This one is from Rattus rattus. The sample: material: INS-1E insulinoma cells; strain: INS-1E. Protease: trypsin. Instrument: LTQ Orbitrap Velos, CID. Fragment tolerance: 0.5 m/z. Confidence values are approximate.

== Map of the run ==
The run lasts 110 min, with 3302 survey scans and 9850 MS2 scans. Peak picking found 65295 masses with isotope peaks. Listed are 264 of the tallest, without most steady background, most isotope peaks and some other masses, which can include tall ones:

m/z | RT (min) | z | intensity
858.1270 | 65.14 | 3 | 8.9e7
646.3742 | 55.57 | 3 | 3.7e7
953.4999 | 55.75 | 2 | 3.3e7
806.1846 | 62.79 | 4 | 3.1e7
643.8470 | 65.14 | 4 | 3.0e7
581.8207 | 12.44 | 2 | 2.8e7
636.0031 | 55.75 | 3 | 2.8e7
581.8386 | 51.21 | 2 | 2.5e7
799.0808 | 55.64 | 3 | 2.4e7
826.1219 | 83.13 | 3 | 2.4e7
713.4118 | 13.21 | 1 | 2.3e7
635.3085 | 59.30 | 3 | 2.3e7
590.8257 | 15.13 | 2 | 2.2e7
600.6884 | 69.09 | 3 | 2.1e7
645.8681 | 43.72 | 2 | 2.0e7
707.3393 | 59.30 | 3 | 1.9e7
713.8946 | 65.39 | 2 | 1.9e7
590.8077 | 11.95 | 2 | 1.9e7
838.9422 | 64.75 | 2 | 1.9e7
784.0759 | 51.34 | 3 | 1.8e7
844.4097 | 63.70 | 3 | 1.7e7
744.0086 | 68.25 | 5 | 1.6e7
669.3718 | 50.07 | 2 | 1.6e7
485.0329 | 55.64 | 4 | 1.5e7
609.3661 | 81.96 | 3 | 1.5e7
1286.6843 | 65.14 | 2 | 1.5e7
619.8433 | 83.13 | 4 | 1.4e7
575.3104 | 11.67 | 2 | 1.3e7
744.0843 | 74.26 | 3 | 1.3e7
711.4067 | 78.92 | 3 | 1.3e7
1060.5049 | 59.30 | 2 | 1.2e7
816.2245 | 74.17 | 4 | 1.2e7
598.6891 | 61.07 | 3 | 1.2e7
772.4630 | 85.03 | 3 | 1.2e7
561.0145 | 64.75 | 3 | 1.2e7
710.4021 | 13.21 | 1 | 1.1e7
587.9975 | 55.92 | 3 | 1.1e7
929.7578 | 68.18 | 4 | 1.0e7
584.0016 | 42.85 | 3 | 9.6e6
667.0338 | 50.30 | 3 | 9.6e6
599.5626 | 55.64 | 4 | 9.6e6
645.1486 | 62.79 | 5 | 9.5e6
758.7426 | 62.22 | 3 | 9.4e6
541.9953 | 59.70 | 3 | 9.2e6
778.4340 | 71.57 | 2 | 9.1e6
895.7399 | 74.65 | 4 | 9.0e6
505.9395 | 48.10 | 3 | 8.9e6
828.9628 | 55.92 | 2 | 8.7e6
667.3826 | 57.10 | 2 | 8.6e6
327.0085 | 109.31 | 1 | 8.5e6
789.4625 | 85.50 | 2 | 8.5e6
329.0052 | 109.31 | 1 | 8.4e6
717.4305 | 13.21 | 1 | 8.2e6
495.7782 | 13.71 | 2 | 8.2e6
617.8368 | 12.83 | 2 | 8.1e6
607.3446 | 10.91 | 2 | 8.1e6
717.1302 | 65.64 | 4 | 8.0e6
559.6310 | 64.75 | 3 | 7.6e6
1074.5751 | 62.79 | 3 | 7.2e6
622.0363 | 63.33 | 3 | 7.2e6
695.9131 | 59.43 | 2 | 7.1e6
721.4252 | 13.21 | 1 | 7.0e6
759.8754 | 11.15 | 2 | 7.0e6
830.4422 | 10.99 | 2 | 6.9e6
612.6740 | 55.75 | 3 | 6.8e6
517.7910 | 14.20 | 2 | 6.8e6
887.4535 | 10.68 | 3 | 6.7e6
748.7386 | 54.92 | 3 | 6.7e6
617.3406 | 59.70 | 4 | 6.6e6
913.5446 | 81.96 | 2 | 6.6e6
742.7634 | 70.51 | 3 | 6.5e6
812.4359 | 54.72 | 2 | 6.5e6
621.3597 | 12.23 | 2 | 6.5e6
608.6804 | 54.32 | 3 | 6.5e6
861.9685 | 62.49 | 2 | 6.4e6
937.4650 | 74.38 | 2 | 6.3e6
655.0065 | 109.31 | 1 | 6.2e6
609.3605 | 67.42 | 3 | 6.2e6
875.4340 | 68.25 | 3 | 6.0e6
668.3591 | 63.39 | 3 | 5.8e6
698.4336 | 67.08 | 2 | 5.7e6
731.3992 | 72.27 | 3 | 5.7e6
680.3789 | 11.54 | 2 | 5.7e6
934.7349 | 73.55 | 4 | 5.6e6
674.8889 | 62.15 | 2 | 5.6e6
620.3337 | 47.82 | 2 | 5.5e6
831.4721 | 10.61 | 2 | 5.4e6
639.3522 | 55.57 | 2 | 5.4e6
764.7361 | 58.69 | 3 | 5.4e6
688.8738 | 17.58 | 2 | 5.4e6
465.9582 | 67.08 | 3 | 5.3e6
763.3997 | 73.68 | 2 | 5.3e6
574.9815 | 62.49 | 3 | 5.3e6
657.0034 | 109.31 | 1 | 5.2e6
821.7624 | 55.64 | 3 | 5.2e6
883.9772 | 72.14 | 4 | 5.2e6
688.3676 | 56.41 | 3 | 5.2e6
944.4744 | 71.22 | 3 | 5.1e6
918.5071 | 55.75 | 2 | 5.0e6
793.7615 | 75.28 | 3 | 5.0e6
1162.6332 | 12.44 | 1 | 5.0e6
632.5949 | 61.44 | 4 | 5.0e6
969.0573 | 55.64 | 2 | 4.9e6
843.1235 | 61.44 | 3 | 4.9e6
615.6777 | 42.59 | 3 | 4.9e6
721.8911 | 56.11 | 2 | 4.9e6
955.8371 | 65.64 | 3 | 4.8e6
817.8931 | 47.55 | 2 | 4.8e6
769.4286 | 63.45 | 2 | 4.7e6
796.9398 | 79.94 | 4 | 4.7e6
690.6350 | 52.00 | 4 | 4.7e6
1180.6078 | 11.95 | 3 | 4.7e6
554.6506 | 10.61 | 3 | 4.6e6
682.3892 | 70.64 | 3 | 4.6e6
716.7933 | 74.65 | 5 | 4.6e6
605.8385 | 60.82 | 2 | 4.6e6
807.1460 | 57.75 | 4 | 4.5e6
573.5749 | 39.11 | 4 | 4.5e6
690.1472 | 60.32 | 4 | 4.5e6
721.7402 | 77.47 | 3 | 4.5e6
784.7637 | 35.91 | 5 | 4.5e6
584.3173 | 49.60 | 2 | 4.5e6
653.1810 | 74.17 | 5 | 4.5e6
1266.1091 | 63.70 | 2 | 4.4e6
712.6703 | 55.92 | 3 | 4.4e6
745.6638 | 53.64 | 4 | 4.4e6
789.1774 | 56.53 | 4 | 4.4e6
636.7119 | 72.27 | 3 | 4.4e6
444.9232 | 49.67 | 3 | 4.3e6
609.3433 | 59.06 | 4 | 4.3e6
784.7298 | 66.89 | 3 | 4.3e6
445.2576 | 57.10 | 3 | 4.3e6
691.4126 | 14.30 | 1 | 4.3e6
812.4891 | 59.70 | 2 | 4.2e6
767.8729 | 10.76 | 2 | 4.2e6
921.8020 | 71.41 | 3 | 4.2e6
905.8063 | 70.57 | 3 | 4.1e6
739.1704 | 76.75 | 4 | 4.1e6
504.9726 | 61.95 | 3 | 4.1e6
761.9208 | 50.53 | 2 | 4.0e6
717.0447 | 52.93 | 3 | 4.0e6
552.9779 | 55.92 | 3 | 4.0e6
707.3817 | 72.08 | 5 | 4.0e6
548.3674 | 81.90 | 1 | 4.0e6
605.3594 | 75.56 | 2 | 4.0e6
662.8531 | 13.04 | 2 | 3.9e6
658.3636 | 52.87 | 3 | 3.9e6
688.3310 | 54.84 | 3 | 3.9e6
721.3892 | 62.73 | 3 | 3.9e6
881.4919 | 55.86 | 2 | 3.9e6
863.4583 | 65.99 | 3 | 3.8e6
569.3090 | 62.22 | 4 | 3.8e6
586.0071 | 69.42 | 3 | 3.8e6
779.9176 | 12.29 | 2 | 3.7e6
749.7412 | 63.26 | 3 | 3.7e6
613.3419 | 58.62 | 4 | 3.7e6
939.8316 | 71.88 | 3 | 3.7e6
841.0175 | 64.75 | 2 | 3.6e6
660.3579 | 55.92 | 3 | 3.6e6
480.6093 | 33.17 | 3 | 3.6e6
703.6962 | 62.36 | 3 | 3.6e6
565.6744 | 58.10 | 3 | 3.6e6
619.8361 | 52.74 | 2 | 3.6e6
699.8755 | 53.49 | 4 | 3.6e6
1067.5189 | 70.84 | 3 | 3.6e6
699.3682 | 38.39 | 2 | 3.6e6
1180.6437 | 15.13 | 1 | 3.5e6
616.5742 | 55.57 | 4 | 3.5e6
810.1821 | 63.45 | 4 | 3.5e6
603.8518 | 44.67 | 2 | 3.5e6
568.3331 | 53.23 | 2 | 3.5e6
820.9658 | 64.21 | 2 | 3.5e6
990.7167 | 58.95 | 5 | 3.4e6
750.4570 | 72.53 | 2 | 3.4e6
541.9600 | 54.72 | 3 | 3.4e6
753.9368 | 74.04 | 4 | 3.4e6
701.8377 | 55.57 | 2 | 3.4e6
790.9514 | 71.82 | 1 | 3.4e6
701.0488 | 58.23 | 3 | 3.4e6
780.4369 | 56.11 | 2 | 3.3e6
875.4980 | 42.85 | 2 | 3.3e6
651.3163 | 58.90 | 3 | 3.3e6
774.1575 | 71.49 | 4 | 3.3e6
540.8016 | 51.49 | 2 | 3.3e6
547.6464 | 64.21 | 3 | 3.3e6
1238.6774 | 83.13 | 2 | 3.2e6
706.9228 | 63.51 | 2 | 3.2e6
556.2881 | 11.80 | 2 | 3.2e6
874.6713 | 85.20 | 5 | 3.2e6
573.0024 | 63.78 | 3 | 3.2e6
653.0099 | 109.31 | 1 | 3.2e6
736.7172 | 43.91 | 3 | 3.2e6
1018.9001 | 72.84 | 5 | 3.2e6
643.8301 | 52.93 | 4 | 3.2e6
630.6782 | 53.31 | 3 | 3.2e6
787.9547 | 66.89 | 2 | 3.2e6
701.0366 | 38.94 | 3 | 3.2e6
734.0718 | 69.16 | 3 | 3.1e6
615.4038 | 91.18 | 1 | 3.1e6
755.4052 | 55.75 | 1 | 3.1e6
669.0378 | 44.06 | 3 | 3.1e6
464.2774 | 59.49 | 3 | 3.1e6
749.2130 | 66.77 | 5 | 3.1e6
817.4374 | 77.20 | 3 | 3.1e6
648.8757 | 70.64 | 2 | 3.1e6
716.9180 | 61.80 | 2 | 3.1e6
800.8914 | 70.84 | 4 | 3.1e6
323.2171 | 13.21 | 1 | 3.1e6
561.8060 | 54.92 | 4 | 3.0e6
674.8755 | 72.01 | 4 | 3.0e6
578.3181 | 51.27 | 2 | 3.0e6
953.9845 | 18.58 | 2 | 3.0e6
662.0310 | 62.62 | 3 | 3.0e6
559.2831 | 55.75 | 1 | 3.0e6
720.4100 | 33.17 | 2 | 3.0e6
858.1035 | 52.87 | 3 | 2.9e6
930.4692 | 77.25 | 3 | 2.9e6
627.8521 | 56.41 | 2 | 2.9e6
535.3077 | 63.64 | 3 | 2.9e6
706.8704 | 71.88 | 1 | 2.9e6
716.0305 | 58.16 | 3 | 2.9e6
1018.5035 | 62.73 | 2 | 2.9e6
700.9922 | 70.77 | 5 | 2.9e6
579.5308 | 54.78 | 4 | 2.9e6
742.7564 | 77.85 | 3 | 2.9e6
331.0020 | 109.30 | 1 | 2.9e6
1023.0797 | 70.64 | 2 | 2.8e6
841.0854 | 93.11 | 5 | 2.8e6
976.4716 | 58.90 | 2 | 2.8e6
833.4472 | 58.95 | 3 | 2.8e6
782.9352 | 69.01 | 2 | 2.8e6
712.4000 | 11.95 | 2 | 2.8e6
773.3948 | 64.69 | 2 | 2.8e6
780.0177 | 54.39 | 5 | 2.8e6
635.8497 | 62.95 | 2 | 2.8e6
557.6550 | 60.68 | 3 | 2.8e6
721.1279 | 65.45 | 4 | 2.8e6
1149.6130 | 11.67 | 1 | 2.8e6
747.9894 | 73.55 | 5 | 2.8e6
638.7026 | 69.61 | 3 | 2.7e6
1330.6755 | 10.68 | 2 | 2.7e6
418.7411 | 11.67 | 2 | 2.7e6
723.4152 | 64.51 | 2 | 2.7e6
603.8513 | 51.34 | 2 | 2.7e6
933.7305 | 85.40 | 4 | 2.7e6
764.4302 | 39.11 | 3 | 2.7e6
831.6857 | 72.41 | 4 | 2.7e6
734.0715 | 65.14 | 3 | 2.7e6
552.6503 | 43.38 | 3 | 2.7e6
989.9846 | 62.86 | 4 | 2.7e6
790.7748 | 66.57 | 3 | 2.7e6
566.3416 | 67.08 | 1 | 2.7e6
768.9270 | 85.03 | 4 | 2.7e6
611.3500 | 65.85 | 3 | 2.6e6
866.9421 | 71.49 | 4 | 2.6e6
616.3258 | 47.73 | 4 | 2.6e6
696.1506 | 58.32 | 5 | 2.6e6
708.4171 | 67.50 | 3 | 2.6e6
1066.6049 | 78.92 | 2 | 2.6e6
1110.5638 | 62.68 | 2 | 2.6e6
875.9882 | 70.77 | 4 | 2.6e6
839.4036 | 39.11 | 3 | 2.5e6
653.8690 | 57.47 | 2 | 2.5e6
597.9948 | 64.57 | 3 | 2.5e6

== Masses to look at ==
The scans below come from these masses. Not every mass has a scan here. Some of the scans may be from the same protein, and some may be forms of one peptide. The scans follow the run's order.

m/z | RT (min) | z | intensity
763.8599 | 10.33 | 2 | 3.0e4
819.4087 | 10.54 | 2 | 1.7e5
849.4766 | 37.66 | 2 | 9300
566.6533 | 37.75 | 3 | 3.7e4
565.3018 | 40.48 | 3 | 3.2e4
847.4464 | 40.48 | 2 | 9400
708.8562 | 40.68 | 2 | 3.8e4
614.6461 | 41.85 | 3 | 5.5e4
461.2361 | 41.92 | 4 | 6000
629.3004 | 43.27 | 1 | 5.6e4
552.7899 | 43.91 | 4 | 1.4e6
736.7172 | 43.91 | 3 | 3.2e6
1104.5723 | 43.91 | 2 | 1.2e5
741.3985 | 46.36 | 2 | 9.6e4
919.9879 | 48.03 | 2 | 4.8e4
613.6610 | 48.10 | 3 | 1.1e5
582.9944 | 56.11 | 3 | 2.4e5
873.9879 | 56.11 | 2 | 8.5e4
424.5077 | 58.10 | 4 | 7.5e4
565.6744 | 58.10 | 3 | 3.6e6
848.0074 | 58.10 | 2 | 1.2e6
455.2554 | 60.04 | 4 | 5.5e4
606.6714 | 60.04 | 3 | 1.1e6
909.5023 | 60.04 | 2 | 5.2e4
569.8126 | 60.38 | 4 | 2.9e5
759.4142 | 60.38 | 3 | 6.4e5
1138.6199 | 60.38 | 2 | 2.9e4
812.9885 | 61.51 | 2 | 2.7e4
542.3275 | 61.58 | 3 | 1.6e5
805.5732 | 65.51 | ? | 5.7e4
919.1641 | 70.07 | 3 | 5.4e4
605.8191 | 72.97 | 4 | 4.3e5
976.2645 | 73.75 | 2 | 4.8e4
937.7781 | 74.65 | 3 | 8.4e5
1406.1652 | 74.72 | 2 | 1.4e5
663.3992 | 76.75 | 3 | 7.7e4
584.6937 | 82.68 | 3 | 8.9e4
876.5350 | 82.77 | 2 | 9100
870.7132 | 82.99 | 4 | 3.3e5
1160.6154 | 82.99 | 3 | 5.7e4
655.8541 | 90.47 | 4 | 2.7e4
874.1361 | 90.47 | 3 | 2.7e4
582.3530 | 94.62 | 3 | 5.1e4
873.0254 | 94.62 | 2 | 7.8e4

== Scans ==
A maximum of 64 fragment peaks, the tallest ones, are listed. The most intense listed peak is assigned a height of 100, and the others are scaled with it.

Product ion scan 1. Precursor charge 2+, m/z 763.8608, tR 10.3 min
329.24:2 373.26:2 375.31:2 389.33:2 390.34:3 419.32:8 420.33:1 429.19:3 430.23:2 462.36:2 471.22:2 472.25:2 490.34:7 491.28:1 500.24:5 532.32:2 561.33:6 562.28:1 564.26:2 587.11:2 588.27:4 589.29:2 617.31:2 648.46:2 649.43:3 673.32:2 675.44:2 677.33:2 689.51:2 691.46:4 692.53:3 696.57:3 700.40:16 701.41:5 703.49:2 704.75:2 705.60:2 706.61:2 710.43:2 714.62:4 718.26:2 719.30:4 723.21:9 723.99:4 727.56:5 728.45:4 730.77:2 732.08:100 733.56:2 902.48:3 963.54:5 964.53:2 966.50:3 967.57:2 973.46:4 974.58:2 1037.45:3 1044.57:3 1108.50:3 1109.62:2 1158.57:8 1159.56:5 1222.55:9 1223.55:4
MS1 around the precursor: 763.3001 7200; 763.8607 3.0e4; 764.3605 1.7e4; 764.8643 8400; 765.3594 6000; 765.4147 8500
Matched peaks: {"b1": 419.32, "b1 iso1": 420.33, "a2": 462.36, "b2-H2O": 472.25, "b2": 490.34, "b2 iso1": 491.28, "b3": 561.33, "b3 iso1": 562.28, "y4": 564.26, "b7": 963.54, "b7 iso1": 964.53, "y8": 966.50, "y8 iso1": 967.57, "y9": 1037.45, "y10": 1108.50, "y10 iso1": 1109.62}
What it could be:
- (+304.21)-NAASDAEM(+15.99)NQR [0.90]

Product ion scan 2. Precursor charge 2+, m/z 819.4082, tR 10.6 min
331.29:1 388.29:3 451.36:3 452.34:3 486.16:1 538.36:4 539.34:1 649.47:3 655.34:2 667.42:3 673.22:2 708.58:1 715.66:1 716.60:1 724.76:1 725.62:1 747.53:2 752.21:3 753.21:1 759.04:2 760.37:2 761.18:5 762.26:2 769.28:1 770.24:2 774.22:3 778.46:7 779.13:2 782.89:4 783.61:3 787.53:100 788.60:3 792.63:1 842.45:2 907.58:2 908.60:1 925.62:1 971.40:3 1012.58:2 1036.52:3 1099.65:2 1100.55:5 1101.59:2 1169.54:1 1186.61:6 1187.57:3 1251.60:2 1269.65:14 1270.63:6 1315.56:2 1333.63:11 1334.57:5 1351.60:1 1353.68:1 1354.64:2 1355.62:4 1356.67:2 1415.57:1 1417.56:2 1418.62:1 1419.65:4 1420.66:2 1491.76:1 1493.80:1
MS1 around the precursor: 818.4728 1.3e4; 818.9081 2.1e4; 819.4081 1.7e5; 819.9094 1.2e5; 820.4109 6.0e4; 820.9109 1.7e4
Matched peaks: {"y1": 451.36, "b1": 452.34, "y2": 538.36, "y3-H2O": 649.47, "y3": 667.42, "y4-H2O": 778.46, "b5": 842.45, "y5-H2O": 907.58, "y5-H2O iso1": 908.60, "b6": 971.40, "y6": 1012.58, "y7": 1099.65, "b7": 1100.55, "b7 iso1": 1101.59, "y8": 1186.61, "b8": 1187.57}
What it could be:
- (+304.21)-M(+15.99)SSSEEESK(+304.21) [0.99]

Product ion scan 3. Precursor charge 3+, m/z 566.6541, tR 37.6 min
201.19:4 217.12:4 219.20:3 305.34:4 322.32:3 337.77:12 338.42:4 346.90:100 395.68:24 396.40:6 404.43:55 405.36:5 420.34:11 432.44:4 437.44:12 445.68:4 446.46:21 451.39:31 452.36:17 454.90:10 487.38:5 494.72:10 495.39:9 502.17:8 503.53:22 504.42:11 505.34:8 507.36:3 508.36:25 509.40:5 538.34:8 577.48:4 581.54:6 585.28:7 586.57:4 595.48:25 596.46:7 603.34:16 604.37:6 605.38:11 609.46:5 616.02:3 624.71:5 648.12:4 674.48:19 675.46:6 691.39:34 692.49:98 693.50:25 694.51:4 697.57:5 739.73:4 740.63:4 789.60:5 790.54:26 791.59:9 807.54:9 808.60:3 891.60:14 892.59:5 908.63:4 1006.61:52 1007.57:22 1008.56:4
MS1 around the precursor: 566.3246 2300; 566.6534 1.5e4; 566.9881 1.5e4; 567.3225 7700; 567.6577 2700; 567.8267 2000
Matched peaks: {"y4²⁺": 346.90, "y5²⁺ or b1": 404.43, "b6-H2O²⁺": 437.44, "y1": 451.39, "y6²⁺": 454.90, "b2-H2O": 487.38, "y2": 508.36, "y2 iso1": 509.40, "y3-H2O": 577.48, "y3": 595.48, "y3 iso1": 596.46, "y10²⁺": 648.12, "y4-H2O": 674.48, "b4": 691.39, "y4": 692.49, "y4 iso1": 693.50, "b5": 790.54, "b5 iso1": 791.59, "y5": 807.54, "y5 iso1": 808.60, "b6": 891.60, "b6 iso1": 892.59, "y6": 908.63, "b7": 1006.61}
What it could be:
- (+304.21)-VTGEVTDPSGK(+304.21) [0.99]

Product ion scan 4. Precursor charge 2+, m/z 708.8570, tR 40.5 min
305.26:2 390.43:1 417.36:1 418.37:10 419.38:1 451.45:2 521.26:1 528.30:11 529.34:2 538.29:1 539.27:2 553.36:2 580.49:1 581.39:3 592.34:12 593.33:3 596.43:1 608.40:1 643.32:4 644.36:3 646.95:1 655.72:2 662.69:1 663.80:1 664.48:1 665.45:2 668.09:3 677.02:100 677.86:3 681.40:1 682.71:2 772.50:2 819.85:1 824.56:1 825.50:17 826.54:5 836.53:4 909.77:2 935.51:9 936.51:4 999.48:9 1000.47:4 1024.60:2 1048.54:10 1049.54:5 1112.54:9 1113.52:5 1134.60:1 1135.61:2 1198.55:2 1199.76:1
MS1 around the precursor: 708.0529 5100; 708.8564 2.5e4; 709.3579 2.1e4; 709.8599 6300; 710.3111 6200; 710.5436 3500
Matched peaks: {"b1": 418.37, "b1 iso1": 419.38, "a2": 553.36, "b2": 581.39, "y5": 592.34, "y5 iso1": 593.33, "b4": 825.50, "b4 iso1": 826.54, "y7": 836.53, "y8": 999.48, "y8 iso1": 1000.47, "b6": 1024.60}
What it could be:
- (+304.21)-LYEDAQM(+15.99)AR [0.99]

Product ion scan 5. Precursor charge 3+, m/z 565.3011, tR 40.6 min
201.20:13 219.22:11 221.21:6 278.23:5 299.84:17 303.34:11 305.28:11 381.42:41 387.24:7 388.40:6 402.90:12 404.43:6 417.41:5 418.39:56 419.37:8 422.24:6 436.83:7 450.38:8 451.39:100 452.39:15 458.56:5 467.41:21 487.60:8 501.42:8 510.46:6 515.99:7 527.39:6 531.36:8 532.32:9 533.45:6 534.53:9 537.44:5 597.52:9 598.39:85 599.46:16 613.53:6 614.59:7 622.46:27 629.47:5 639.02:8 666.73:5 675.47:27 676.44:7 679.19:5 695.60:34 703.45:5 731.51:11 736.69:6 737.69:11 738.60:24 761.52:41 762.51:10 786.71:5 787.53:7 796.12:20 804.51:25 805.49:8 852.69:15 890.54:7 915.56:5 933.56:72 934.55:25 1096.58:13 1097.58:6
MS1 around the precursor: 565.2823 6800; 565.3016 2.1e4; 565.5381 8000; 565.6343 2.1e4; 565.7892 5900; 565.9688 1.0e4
Matched peaks: {"y2²⁺": 299.84, "y3²⁺": 381.42, "b4²⁺": 402.90, "b1": 418.39, "b1 iso1": 419.37, "y4-H2O²⁺": 436.83, "y1": 451.39, "y1 iso1": 452.39, "b5²⁺": 467.41, "y5²⁺": 510.46, "y2": 598.39, "y2 iso1": 599.46, "b7-H2O²⁺": 613.53, "b7²⁺": 622.46, "y7²⁺": 639.02, "b3": 675.47, "b3 iso1": 676.44, "y3": 761.52, "y3 iso1": 762.51, "b4": 804.51, "b4 iso1": 805.49, "y4": 890.54, "b5-H2O": 915.56, "b5": 933.56, "b5 iso1": 934.55, "b6": 1096.58, "b6 iso1": 1097.58}
What it could be:
- (+304.21)-LEQEEYM(+15.99)K(+304.21) [0.99]

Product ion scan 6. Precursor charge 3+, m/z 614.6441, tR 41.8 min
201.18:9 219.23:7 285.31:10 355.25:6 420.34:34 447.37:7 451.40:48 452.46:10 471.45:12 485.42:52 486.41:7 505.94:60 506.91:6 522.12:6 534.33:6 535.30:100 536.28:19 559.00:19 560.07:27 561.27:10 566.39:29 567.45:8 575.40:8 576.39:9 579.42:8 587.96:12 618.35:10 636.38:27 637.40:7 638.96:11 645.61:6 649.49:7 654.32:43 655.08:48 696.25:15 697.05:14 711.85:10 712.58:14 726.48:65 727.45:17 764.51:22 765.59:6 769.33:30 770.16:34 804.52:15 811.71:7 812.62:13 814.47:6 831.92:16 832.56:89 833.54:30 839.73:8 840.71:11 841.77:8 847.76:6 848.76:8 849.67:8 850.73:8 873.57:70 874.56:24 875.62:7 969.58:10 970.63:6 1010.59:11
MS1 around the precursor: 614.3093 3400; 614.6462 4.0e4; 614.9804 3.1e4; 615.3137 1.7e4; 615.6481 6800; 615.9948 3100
Matched peaks: {"b1": 420.34, "y1": 451.40, "y1 iso1": 452.46, "b6²⁺": 485.42, "y5²⁺": 505.94, "b2": 535.30, "b2 iso1": 536.28, "b7²⁺": 559.00, "y2": 566.39, "y2 iso1": 567.45, "b3-H2O": 618.35, "b3": 636.38, "b3 iso1": 637.40, "b8²⁺": 638.96, "y8-H2O²⁺": 645.61, "y8²⁺": 654.32, "b9²⁺": 696.25, "y9²⁺": 711.85, "y3": 726.48, "y3 iso1": 727.45, "b5-H2O": 814.47, "b5": 832.56, "b5 iso1": 833.54, "y4": 873.57, "y4 iso1": 874.56, "b6": 969.58, "b6 iso1": 970.63, "y5": 1010.59}
What it could be:
- (+304.21)-DDTPVHFC(+57.02)DK(+304.21) [0.90]

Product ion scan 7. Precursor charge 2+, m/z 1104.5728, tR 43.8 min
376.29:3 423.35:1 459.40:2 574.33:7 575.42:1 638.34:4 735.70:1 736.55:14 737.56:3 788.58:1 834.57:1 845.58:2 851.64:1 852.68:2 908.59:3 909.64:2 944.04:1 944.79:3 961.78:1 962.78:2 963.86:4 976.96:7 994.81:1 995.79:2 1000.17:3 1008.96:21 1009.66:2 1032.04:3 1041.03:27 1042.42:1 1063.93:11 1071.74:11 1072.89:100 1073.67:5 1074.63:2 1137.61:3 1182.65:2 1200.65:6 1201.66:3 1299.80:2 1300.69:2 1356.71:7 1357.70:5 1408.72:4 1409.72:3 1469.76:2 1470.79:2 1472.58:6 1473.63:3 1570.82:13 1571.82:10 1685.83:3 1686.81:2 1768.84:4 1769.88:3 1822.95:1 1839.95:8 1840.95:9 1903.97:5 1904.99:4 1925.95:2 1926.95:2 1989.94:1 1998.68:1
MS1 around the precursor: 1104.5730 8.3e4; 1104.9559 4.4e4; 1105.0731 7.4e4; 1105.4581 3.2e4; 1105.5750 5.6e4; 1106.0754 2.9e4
Matched peaks: {"b1": 376.29, "b3": 638.34, "y3": 736.55, "y3 iso1": 737.56, "y5": 908.59, "b13-NH3²⁺ or b13-H2O²⁺": 1008.96, "y6": 1071.74, "b8": 1137.61, "y7-H2O": 1182.65, "y7": 1200.65, "y7 iso1": 1201.66, "b9": 1300.69, "y9": 1356.71, "b10": 1357.70, "y10": 1469.76, "y10 iso1": 1470.79, "b11": 1472.58, "b11 iso1": 1473.63, "y11": 1570.82, "y11 iso1": 1571.82, "y12": 1685.83, "y12 iso1": 1686.81, "b12": 1904.99}
What it could be:
- (+304.21)-AM(+15.99)DTLGVEYGDK(+304.21)ER [0.99]

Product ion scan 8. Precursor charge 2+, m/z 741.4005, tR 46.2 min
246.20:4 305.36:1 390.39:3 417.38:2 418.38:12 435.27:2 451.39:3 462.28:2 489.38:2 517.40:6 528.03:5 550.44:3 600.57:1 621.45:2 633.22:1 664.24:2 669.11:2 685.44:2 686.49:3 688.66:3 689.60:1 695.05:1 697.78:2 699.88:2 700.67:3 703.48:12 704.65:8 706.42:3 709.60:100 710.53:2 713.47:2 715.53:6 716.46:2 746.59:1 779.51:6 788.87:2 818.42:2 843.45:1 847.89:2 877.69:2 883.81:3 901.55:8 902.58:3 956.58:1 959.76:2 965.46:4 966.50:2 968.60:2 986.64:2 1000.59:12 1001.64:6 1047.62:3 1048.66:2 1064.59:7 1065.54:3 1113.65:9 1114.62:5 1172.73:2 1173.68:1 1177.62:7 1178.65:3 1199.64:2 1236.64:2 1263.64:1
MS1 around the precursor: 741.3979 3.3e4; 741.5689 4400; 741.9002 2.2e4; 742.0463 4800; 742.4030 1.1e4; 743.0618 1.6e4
Matched peaks: {"y2": 246.20, "a1": 390.39, "b1": 418.38, "y4": 462.28, "a2": 489.38, "b2": 517.40, "y6-H2O": 685.44, "y6-NH3": 686.49, "y6": 703.48, "b4": 779.51, "y7": 818.42, "y8": 965.46, "y8 iso1": 966.50, "y9-NH3": 1047.62, "y9-NH3 iso1": 1048.66, "y9": 1064.59, "y9 iso1": 1065.54, "b8": 1236.64}
What it could be:
- (+304.21)-LVM(+15.99)DQISEAR [0.99]

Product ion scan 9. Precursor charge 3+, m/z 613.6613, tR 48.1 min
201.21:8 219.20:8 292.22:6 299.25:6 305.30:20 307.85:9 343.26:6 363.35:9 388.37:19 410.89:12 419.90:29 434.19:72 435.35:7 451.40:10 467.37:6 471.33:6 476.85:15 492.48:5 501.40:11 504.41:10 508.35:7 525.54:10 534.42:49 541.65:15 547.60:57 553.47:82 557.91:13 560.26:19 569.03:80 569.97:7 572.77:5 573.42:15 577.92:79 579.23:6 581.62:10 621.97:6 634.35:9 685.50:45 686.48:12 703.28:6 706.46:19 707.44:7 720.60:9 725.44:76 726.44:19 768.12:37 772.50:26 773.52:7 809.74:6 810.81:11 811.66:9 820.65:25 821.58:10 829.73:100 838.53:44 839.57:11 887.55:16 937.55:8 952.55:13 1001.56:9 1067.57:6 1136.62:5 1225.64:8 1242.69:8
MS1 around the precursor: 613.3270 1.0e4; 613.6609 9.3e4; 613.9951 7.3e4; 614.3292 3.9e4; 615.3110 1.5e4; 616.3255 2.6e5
Matched peaks: {"y2²⁺": 307.85, "y3²⁺": 343.26, "b3²⁺": 363.35, "b4²⁺": 419.90, "b1": 434.19, "b5²⁺": 476.85, "y6-H2O²⁺": 492.48, "y6²⁺": 501.40, "b6-H2O²⁺": 525.54, "b6²⁺": 534.42, "y7²⁺": 557.91, "b7-H2O²⁺": 569.03, "b7²⁺": 577.92, "y8²⁺": 621.97, "y3": 685.50, "y3 iso1": 686.48, "y9²⁺": 703.28, "b3": 725.44, "b3 iso1": 726.44, "y4": 772.50, "y4 iso1": 773.52, "b9-H2O²⁺ or b4-H2O": 820.65, "b9²⁺": 829.73, "b4": 838.53, "b4 iso1": 839.57, "y5": 887.55, "b5": 952.55, "y6": 1001.56, "b6": 1067.57, "b7-H2O": 1136.62, "b8": 1225.64, "y8": 1242.69}
What it could be:
- (+304.21)-EYQLNDSAK(+304.21)Y [0.99]

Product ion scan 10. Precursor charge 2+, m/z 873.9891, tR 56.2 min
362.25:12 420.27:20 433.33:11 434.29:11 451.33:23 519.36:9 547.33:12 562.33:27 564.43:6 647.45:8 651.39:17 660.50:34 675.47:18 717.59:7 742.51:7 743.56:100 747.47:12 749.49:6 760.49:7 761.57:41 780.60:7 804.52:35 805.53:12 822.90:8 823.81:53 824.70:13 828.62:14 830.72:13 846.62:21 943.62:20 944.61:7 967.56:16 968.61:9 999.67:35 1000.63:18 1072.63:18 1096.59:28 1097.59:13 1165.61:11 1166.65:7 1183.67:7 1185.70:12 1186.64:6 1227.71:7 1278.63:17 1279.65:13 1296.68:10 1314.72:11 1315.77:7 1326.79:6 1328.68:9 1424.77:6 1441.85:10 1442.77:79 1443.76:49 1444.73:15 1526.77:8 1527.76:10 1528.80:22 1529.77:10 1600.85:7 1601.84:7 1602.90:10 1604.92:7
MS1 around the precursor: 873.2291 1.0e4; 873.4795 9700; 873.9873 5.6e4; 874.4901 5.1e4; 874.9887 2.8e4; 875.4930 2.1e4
Matched peaks: {"b1": 362.25, "b2": 433.33, "y1": 451.33, "y2-NH3": 547.33, "b3": 562.33, "y2": 564.43, "a4": 647.45, "y3": 651.39, "b4": 675.47, "y4": 780.60, "b5": 804.52, "b5 iso1": 805.53, "y5": 943.62, "y5 iso1": 944.61, "b6": 967.56, "b6 iso1": 968.61, "y6": 1072.63, "b7": 1096.59, "b7 iso1": 1097.59, "b8-H2O": 1165.61, "b8": 1183.67, "y7": 1185.70, "y7 iso1": 1186.64, "b9-H2O": 1278.63, "b9-H2O iso1": 1279.65, "b9": 1296.68, "y8": 1314.72, "y8 iso1": 1315.77}
What it could be:
- (+304.21)-GAELEYESLK(+304.21) [0.99]

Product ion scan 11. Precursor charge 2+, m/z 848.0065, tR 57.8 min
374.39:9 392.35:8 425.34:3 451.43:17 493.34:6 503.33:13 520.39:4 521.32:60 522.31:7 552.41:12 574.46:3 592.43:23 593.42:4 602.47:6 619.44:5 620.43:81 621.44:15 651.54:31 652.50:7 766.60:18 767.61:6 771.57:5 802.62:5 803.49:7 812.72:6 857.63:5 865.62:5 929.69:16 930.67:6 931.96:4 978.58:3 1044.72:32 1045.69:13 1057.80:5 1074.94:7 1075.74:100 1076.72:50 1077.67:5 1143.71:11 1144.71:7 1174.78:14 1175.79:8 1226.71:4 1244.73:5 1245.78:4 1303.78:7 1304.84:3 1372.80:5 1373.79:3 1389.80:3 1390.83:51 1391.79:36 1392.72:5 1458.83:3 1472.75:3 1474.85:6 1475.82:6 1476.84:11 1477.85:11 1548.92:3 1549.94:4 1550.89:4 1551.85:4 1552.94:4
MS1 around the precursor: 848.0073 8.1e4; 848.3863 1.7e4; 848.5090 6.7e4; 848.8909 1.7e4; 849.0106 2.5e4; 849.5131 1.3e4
Matched peaks: {"b1": 392.35, "y1": 451.43, "a2": 493.34, "b2-H2O": 503.33, "b2": 521.32, "b2 iso1": 522.31, "y2": 552.41, "a3": 592.43, "b3-H2O": 602.47, "b3": 620.43, "b3 iso1": 621.44, "y3": 651.54, "y4": 766.60, "y4 iso1": 767.61, "a5": 802.62, "y5": 865.62, "b6": 929.69, "b6 iso1": 930.67, "b7": 1044.72, "b7 iso1": 1045.69, "y7-H2O": 1057.80, "y7": 1075.74, "y7 iso1": 1076.72, "b8": 1143.71, "b8 iso1": 1144.71, "y8": 1174.78, "y8 iso1": 1175.79, "b9-H2O": 1226.71, "b9": 1244.73, "b9 iso1": 1245.78, "y9": 1303.78, "y9 iso1": 1304.84}
What it could be:
- (+304.21)-SEVPLVDVTK(+304.21) [0.99]

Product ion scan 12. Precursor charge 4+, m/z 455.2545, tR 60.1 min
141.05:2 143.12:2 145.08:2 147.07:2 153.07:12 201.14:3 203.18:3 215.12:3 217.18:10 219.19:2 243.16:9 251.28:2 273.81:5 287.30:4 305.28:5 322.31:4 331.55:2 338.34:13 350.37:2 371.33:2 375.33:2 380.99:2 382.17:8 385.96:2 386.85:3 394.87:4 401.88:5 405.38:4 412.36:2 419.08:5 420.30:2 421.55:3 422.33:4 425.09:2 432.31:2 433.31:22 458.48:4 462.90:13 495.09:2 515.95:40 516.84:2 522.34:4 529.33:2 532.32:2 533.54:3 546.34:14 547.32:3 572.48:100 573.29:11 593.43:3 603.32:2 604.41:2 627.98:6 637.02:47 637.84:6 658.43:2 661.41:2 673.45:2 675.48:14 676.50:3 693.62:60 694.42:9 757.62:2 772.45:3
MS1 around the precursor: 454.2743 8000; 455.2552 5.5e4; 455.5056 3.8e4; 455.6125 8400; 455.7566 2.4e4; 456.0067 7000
Matched peaks: {"b1²⁺": 217.18, "b3²⁺ or y8-H2O³⁺": 338.34, "y9³⁺": 382.17, "y6²⁺": 401.88, "a1": 405.38, "b1": 433.31, "y7²⁺": 458.48, "y11³⁺": 462.90, "y8²⁺": 515.95, "b2-NH3": 529.33, "b2": 546.34, "b2 iso1": 547.32, "y9²⁺": 572.48, "y10²⁺": 637.02, "b3-NH3": 658.43, "b3": 675.48, "b3 iso1": 676.50, "y11²⁺": 693.62}
What it could be:
- (+304.21)-QLELDLNDERLR [0.99]

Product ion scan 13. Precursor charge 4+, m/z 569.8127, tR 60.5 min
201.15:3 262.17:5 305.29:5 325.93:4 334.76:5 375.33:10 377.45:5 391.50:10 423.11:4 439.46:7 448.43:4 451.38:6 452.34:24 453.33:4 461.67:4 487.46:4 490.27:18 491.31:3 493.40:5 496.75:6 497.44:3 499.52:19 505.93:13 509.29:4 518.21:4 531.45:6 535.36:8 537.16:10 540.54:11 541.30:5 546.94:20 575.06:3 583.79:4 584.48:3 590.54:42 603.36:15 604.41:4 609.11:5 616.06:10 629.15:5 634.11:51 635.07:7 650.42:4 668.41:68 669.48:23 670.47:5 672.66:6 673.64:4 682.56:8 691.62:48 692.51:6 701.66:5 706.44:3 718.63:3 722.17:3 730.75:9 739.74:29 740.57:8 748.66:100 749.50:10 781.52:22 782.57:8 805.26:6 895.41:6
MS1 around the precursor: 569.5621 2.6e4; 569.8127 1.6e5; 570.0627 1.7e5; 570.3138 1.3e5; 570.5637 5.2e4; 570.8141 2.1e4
Matched peaks: {"y2": 262.17, "y3": 375.33, "b4²⁺": 391.50, "b1": 452.34, "b1 iso1": 453.33, "y4": 490.27, "y4 iso1": 491.31, "y11³⁺": 499.52, "b6²⁺": 505.93, "b2-H2O": 535.36, "y12³⁺": 537.16, "b7-H2O²⁺": 540.54, "y7²⁺": 546.94, "y8²⁺": 590.54, "y5": 603.36, "y5 iso1": 604.41, "y9²⁺": 634.11, "b3-H2O": 650.42, "b3": 668.41, "b3 iso1": 669.48, "y10-H2O²⁺": 682.56, "y10²⁺": 691.62, "y11²⁺": 748.66, "b4": 781.52, "b4 iso1": 782.57}
What it could be:
- (+304.21)-FTDINDSSGK(+304.21)LDLSR [0.99]

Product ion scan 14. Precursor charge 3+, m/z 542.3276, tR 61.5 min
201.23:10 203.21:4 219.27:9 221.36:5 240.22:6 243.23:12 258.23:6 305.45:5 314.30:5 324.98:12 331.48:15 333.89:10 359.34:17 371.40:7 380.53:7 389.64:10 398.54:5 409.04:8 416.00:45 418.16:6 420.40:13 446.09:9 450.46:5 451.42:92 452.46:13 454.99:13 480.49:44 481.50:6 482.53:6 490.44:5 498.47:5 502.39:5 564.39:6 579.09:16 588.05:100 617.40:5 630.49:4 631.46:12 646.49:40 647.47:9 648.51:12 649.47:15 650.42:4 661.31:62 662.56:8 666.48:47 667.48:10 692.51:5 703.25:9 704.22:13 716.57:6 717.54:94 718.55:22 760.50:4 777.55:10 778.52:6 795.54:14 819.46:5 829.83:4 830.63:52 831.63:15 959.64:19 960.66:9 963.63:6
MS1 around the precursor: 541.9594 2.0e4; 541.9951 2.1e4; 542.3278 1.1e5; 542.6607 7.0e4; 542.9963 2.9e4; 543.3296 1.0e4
Matched peaks: {"y3²⁺": 333.89, "b4²⁺": 359.34, "y4²⁺": 398.54, "b5²⁺": 416.00, "b1": 420.40, "y1": 451.42, "y1 iso1": 452.46, "y5²⁺": 454.99, "b6²⁺": 480.49, "y6²⁺": 490.44, "b8-H2O²⁺": 579.09, "b8²⁺": 588.05, "b3": 646.49, "b3 iso1": 647.47, "y3-H2O": 648.51, "y3-NH3": 649.47, "y3-NH3 iso1": 650.42, "y3": 666.48, "y3 iso1": 667.48, "b4": 717.54, "b4 iso1": 718.55, "y4-H2O": 777.55, "y4": 795.54, "b5": 830.63, "b5 iso1": 831.63, "b6": 959.64, "b6 iso1": 960.66}
What it could be:
- (+304.21)-DLLALEQSK(+304.21) [0.99]

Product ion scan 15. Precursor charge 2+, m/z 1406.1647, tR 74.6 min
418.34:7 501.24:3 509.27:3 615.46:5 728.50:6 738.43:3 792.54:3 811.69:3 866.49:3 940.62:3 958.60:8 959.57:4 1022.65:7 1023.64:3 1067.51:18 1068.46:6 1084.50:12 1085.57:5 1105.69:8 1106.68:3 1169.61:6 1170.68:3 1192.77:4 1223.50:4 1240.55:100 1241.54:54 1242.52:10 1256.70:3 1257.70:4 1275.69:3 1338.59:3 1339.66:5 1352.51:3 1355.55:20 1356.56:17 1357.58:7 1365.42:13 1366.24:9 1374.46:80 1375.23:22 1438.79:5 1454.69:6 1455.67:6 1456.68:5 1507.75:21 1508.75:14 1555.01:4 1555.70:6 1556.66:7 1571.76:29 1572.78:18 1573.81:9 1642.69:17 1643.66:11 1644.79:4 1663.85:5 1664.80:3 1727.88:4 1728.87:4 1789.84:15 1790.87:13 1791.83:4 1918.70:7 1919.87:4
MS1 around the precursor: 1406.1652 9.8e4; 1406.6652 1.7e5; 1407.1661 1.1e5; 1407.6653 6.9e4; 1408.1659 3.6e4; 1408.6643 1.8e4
Matched peaks: {"b1": 418.34, "y4": 509.27, "y6": 738.43, "b4": 792.54, "y7": 866.49, "b6": 1022.65, "b6 iso1": 1023.64, "y8": 1084.50, "y8 iso1": 1085.57, "b7": 1169.61, "b7 iso1": 1170.68, "y10-NH3": 1223.50, "y10": 1240.55, "y10 iso1": 1241.54, "b8": 1256.70, "y11-NH3": 1338.59, "b9-H2O": 1339.66, "y11": 1355.55, "y11 iso1": 1356.56, "b10-H2O": 1438.79, "y12": 1454.69, "y12 iso1": 1455.67, "y13": 1555.70, "y13 iso1": 1556.66, "b11": 1571.76, "b11 iso1": 1572.78, "y14": 1642.69, "y14 iso1": 1643.66, "b13": 1727.88, "b13 iso1": 1728.87, "y15": 1789.84, "y15 iso1": 1790.87, "y16": 1918.70, "y16 iso1": 1919.87}
What it could be:
- (+304.21)-IM(+15.99)NLTEFSTVDGVW(+31.99)QTQSC(+57.02)SR [0.90]

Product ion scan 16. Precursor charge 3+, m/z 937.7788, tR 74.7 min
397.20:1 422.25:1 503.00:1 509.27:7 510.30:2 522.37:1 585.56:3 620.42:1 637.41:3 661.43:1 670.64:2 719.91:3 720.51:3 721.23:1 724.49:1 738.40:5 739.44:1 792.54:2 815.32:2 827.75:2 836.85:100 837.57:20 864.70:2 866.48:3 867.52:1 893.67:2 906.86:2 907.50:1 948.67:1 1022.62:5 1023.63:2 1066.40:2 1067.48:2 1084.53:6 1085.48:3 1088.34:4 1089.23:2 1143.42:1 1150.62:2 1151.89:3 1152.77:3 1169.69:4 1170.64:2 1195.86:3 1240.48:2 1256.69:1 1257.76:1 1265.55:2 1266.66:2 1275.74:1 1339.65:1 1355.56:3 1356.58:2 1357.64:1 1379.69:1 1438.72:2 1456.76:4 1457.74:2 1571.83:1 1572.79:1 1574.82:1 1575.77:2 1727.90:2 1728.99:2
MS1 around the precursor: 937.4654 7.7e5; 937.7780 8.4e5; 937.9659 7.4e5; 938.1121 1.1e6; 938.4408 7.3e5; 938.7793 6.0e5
The same neutral mass as scan 15, in a different charge state and at about the same time. Shared peaks include that scan's b11, b13, y4, y6, y7, y8, y10 and y11.
Matched peaks: {"y4": 509.27, "y4 iso1": 510.30, "b7²⁺": 585.56, "y5": 637.41, "y6": 738.40, "y6 iso1": 739.44, "y7": 866.48, "y7 iso1": 867.52, "b6": 1022.62, "b6 iso1": 1023.63, "y8": 1084.53, "y8 iso1": 1085.48, "b16²⁺": 1088.34, "b7": 1169.69, "b7 iso1": 1170.64, "b18²⁺": 1195.86, "y10": 1240.48, "y11": 1355.56, "y11 iso1": 1356.58, "b10": 1456.76, "b10 iso1": 1457.74, "b11": 1571.83, "b11 iso1": 1572.79, "b13": 1727.90, "b13 iso1": 1728.99}
What it could be:
- (+304.21)-IM(+15.99)NLTEFSTVDGVW(+31.99)QTQSC(+57.02)SR [0.90]

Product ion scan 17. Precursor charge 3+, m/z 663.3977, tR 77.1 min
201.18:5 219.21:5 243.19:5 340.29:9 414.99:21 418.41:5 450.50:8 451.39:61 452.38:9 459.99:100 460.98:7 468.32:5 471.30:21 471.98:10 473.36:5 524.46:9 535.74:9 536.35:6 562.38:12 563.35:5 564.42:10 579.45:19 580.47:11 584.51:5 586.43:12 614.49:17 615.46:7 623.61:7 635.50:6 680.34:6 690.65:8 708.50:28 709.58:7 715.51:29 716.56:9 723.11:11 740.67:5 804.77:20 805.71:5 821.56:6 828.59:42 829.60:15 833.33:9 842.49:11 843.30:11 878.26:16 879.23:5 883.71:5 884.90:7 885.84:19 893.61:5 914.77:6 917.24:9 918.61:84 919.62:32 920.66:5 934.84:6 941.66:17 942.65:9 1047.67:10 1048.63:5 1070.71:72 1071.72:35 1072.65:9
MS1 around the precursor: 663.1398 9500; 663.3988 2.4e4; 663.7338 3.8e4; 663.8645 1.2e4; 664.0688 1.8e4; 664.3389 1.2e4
Matched peaks: {"b5²⁺": 414.99, "y1": 451.39, "y1 iso1": 452.38, "y5²⁺": 459.99, "b6²⁺": 471.30, "b2": 473.36, "y6²⁺": 524.46, "y2-NH3": 562.38, "y2-NH3 iso1": 563.35, "y2": 579.45, "b8²⁺": 584.51, "b3": 586.43, "y3": 708.50, "y3 iso1": 709.58, "b4": 715.51, "b4 iso1": 716.56, "y4": 821.56, "b5": 828.59, "b5 iso1": 829.60, "y5": 918.61, "y5 iso1": 919.62, "b6": 941.66, "b6 iso1": 942.65, "y6": 1047.67, "y6 iso1": 1048.63, "b7": 1070.71, "b7 iso1": 1071.72}
What it could be:
- (+304.21)-PALELLEPIEQK(+304.21) [0.99]

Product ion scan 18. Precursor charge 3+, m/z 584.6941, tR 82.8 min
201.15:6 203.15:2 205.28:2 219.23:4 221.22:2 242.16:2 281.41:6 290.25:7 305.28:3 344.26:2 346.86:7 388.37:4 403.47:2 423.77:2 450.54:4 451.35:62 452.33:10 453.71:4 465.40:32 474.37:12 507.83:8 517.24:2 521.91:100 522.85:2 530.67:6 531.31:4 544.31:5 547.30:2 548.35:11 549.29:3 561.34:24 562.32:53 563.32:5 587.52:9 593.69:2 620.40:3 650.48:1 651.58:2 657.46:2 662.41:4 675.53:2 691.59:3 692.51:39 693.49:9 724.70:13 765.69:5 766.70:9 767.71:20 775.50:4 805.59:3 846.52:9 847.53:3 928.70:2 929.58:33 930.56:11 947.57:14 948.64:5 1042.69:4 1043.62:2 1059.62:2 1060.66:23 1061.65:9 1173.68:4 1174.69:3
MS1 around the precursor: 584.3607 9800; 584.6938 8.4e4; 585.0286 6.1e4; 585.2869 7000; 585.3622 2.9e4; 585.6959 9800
Matched peaks: {"y2²⁺": 290.25, "y3²⁺": 346.86, "y4²⁺": 403.47, "y1": 451.35, "y1 iso1": 452.33, "b6-H2O²⁺": 465.40, "b6²⁺": 474.37, "b7-H2O²⁺": 521.91, "b2": 547.30, "y2-H2O": 561.34, "y2-NH3": 562.32, "y2-NH3 iso1": 563.32, "b8²⁺": 587.52, "b3": 662.41, "y3-NH3": 675.53, "y3": 692.51, "y3 iso1": 693.49, "b4": 775.50, "y4": 805.59, "b5": 846.52, "b5 iso1": 847.53, "b6-H2O": 929.58, "b6-H2O iso1": 930.56, "b6": 947.57, "b6 iso1": 948.64, "b7-H2O": 1042.69, "b7-H2O iso1": 1043.62, "b7": 1060.66, "b7 iso1": 1061.65, "b8": 1173.68, "b8 iso1": 1174.69}
What it could be:
- (+304.21)-LEDLATLIQK(+304.21) [0.99]

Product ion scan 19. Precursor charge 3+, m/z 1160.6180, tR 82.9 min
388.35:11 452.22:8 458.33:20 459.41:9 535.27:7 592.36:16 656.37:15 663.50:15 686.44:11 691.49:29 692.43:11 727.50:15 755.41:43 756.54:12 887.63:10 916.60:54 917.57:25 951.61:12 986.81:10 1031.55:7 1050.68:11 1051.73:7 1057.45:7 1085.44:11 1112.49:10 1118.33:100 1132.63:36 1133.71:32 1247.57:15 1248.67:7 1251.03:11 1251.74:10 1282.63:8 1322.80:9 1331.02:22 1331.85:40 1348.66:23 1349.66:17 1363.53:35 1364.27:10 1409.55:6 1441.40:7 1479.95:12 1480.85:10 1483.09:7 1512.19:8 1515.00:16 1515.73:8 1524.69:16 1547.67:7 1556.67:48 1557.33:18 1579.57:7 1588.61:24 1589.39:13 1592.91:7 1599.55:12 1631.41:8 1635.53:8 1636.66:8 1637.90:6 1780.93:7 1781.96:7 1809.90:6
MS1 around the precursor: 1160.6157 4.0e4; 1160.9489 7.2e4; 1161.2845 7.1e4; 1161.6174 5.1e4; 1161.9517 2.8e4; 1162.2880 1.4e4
Matched peaks: {"b1": 452.22, "y4": 458.33, "y4 iso1": 459.41, "b3": 656.37, "y6": 686.44, "b4": 755.41, "b4 iso1": 756.54, "y8": 916.60, "y8 iso1": 917.57, "b6": 951.61, "y9": 1031.55, "b7": 1050.68, "b7 iso1": 1051.73, "y10": 1132.63, "y10 iso1": 1133.71, "y11": 1247.57, "y11 iso1": 1248.67, "b18²⁺": 1282.63, "y12": 1348.66, "y12 iso1": 1349.66, "y22²⁺": 1363.53, "y24²⁺": 1441.40, "b22²⁺": 1512.19, "y25²⁺": 1515.00, "y13": 1780.93, "y13 iso1": 1781.96}
What it could be:
- (+304.21)-M(+15.99)FGVPVVVAM(+15.99)NAFK(+304.21)TDTDTELDLIGR [0.99]

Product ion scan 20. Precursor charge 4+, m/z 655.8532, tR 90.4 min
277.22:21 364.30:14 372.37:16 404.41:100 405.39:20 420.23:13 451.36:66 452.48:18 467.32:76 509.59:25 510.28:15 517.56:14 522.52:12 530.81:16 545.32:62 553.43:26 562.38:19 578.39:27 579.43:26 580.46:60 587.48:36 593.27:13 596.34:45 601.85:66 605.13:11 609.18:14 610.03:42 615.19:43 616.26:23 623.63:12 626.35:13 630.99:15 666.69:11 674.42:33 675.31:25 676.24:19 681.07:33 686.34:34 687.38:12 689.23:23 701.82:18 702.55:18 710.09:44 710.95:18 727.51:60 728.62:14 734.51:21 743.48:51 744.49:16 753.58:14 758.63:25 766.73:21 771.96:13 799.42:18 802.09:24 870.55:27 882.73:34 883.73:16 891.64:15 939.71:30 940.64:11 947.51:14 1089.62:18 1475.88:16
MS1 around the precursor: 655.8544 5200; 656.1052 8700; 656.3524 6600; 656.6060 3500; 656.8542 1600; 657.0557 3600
Matched peaks: {"y3²⁺": 364.30, "b1": 404.41, "b1 iso1": 405.39, "y1": 451.36, "y1 iso1": 452.48, "y6²⁺": 530.81, "y2-H2O": 562.38, "y2": 580.46, "y7²⁺": 587.48, "b9²⁺": 601.85, "y8²⁺": 630.99, "y9²⁺": 674.42, "b11²⁺": 681.07, "y10²⁺": 710.09, "y3": 727.51, "y3 iso1": 728.62, "y11²⁺": 766.73, "b13-H2O²⁺": 771.96, "y12²⁺": 802.09, "b16²⁺": 947.51, "b8": 1089.62}
What it could be:
- (+304.21)-VPSTEAEALASSLM(+31.99)GLFEK(+304.21) [0.85]

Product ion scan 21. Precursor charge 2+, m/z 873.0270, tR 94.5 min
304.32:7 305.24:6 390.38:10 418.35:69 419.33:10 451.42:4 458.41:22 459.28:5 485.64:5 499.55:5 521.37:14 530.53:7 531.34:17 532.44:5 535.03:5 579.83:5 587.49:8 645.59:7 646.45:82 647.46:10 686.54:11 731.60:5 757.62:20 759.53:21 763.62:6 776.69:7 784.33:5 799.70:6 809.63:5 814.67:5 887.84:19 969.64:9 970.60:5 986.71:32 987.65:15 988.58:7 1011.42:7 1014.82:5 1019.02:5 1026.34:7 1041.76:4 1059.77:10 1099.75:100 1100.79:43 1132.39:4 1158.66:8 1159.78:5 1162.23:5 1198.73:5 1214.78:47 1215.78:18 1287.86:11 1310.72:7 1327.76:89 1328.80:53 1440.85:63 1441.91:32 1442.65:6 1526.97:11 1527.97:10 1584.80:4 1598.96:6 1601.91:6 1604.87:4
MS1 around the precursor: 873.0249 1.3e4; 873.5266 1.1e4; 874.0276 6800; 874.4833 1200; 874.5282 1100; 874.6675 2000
Matched peaks: {"a1": 390.38, "b1": 418.35, "b1 iso1": 419.33, "y4": 458.41, "y4 iso1": 459.28, "b2": 531.34, "b2 iso1": 532.44, "y5": 587.49, "b3": 646.45, "b3 iso1": 647.46, "y6": 686.54, "a4": 731.60, "y7": 757.62, "b4": 759.53, "b5": 887.84, "y9-NH3": 969.64, "y9": 986.71, "y9 iso1": 987.65, "b7-H2O": 1041.76, "b7": 1059.77, "y10": 1099.75, "y10 iso1": 1100.79, "b8": 1158.66, "b8 iso1": 1159.78, "y11": 1214.78, "y11 iso1": 1215.78, "b9": 1287.86, "y12": 1327.76, "y12 iso1": 1328.80}
What it could be:
- (+304.21)-ILDLQTAVEALVR [0.99]

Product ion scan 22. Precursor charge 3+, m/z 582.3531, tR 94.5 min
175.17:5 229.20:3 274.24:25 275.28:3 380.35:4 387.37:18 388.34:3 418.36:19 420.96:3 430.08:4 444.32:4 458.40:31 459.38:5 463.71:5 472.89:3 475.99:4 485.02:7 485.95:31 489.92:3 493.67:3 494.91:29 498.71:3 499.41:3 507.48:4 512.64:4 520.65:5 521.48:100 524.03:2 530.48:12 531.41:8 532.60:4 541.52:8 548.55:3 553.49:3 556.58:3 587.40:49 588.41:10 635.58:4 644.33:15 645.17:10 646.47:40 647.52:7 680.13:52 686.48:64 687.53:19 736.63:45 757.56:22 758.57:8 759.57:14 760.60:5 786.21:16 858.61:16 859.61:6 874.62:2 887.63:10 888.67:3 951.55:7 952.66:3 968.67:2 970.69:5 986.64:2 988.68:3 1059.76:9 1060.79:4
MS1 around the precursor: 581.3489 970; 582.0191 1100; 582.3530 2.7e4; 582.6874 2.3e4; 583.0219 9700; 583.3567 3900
Same neutral mass as scan 21, in a different charge state and at about the same time. Recurring here: scan 21's b4, b5, b7, y4, y5, y6, y7 and y9.
Matched peaks: {"y1": 175.17, "y2": 274.24, "y3": 387.37, "y3 iso1": 388.34, "b1": 418.36, "y4": 458.40, "y4 iso1": 459.38, "b6-H2O²⁺": 485.95, "b6²⁺": 494.91, "b7-H2O²⁺": 521.48, "b7²⁺": 530.48, "y5": 587.40, "y5 iso1": 588.41, "b9²⁺": 644.33, "b3": 646.47, "b3 iso1": 647.52, "b10²⁺": 680.13, "y6": 686.48, "y6 iso1": 687.53, "b11²⁺": 736.63, "y7": 757.56, "y7 iso1": 758.57, "b4": 759.57, "b4 iso1": 760.60, "b12²⁺": 786.21, "y8": 858.61, "b5": 887.63, "b5 iso1": 888.67, "b6-H2O": 970.69, "y9": 986.64, "b6": 988.68, "b7": 1059.76, "b7 iso1": 1060.79}
What it could be:
- (+304.21)-ILDLQTAVEALVR [0.99]

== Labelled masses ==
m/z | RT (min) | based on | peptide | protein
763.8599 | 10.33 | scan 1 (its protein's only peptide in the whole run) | (+304.21)-NAASDAEM(+15.99)NQR | Akap13 (rests on one peptide)
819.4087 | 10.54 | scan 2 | (+304.21)-M(+15.99)SSSEEESK(+304.21) | Yars1
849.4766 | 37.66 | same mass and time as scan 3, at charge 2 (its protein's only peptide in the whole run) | (+304.21)-VTGEVTDPSGK(+304.21) | Osbp (rests on one peptide)
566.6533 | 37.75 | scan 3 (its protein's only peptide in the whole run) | (+304.21)-VTGEVTDPSGK(+304.21) | Osbp (rests on one peptide)
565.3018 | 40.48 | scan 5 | (+304.21)-LEQEEYM(+15.99)K(+304.21) | Myo5a (or a close relative)
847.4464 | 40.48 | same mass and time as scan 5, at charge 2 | (+304.21)-LEQEEYM(+15.99)K(+304.21) | Myo5a (or a close relative)
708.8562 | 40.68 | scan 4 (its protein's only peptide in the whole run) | (+304.21)-LYEDAQM(+15.99)AR | Rapgef2 (rests on one peptide)
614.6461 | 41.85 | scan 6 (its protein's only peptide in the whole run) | (+304.21)-DDTPVHFC(+57.02)DK(+304.21) | Cbll1 (rests on one peptide)
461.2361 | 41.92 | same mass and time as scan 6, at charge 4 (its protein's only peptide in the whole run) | (+304.21)-DDTPVHFC(+57.02)DK(+304.21) | Cbll1 (rests on one peptide)
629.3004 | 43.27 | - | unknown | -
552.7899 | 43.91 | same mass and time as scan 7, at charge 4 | (+304.21)-AM(+15.99)DTLGVEYGDK(+304.21)ER | Gnao1
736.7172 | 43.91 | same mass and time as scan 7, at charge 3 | (+304.21)-AM(+15.99)DTLGVEYGDK(+304.21)ER | Gnao1
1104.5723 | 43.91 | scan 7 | (+304.21)-AM(+15.99)DTLGVEYGDK(+304.21)ER | Gnao1
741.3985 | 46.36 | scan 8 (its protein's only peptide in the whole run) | (+304.21)-LVM(+15.99)DQISEAR | Sap130 (rests on one peptide)
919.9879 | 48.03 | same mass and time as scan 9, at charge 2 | (+304.21)-EYQLNDSAK(+304.21)Y | Gnao1
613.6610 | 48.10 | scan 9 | (+304.21)-EYQLNDSAK(+304.21)Y | Gnao1
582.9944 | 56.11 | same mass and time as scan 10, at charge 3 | (+304.21)-GAELEYESLK(+304.21) | Myo5a
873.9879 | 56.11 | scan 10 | (+304.21)-GAELEYESLK(+304.21) | Myo5a
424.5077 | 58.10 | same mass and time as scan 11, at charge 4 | (+304.21)-SEVPLVDVTK(+304.21) | Myo1b
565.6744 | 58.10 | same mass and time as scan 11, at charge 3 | (+304.21)-SEVPLVDVTK(+304.21) | Myo1b
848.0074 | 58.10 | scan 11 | (+304.21)-SEVPLVDVTK(+304.21) | Myo1b
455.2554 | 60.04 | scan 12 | (+304.21)-QLELDLNDERLR | Myo5a
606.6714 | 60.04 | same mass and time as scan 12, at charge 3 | (+304.21)-QLELDLNDERLR | Myo5a
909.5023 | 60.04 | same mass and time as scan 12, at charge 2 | (+304.21)-QLELDLNDERLR | Myo5a
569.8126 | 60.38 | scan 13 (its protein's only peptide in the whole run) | (+304.21)-FTDINDSSGK(+304.21)LDLSR | WW domain-containing oxidoreductase (A0ABK0L3D1) (rests on one peptide)
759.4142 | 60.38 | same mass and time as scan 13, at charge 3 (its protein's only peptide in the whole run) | (+304.21)-FTDINDSSGK(+304.21)LDLSR | WW domain-containing oxidoreductase (A0ABK0L3D1) (rests on one peptide)
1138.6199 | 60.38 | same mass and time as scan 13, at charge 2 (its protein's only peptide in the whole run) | (+304.21)-FTDINDSSGK(+304.21)LDLSR | WW domain-containing oxidoreductase (A0ABK0L3D1) (rests on one peptide)
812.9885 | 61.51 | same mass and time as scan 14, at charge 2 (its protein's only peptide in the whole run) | (+304.21)-DLLALEQSK(+304.21) | Pdpr (rests on one peptide)
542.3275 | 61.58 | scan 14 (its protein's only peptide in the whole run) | (+304.21)-DLLALEQSK(+304.21) | Pdpr (rests on one peptide)
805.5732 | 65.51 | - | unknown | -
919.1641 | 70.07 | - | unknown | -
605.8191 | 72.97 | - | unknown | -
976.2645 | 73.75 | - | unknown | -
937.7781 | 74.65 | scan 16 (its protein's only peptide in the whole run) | (+304.21)-IM(+15.99)NLTEFSTVDGVW(+31.99)QTQSC(+57.02)SR | Sphkap (rests on one peptide)
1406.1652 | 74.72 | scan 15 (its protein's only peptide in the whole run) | (+304.21)-IM(+15.99)NLTEFSTVDGVW(+31.99)QTQSC(+57.02)SR | Sphkap (rests on one peptide)
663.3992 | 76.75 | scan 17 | (+304.21)-PALELLEPIEQK(+304.21) | Gdi2
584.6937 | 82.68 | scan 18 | (+304.21)-LEDLATLIQK(+304.21) | Myo1b
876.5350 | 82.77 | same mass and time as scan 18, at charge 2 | (+304.21)-LEDLATLIQK(+304.21) | Myo1b
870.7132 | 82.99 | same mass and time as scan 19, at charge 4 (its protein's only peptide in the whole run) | (+304.21)-M(+15.99)FGVPVVVAM(+15.99)NAFK(+304.21)TDTDTELDLIGR | Mthfd1 (rests on one peptide)
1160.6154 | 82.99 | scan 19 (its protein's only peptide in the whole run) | (+304.21)-M(+15.99)FGVPVVVAM(+15.99)NAFK(+304.21)TDTDTELDLIGR | Mthfd1 (rests on one peptide)
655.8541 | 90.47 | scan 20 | (+304.21)-VPSTEAEALASSLM(+31.99)GLFEK(+304.21) | Gdi2
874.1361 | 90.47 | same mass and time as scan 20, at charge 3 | (+304.21)-VPSTEAEALASSLM(+31.99)GLFEK(+304.21) | Gdi2
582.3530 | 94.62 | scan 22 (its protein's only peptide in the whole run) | (+304.21)-ILDLQTAVEALVR | Stat2 (rests on one peptide)
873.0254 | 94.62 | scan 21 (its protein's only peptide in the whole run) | (+304.21)-ILDLQTAVEALVR | Stat2 (rests on one peptide)

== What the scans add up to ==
- Scans 5, 10 and 12: 3 peptides of Unconventional myosin-Va (Myo5a, A0A8I5ZJ51, Rattus norvegicus). These scans cover residues 472-479, 1066-1077 and 1198-1207 of its 1877 residues. 1 of the peptides could also come from a close relative.
- Scans 7 and 9: 2 peptides of Guanine nucleotide-binding protein G(o) subunit alpha (Gnao1, P59215, Rattus norvegicus). These scans cover residues 87-100 and 146-155 of its 354 residues.
- Scans 11 and 18: 2 peptides of Unconventional myosin-Ib (Myo1b, Q05096, Rattus norvegicus). These scans cover residues 704-713 and 1027-1036 of its 1136 residues.
- Scans 17 and 20: 2 peptides of Rab GDP dissociation inhibitor beta (Gdi2, P50399, Rattus norvegicus). These scans cover residues 119-137 and 368-379 of its 445 residues.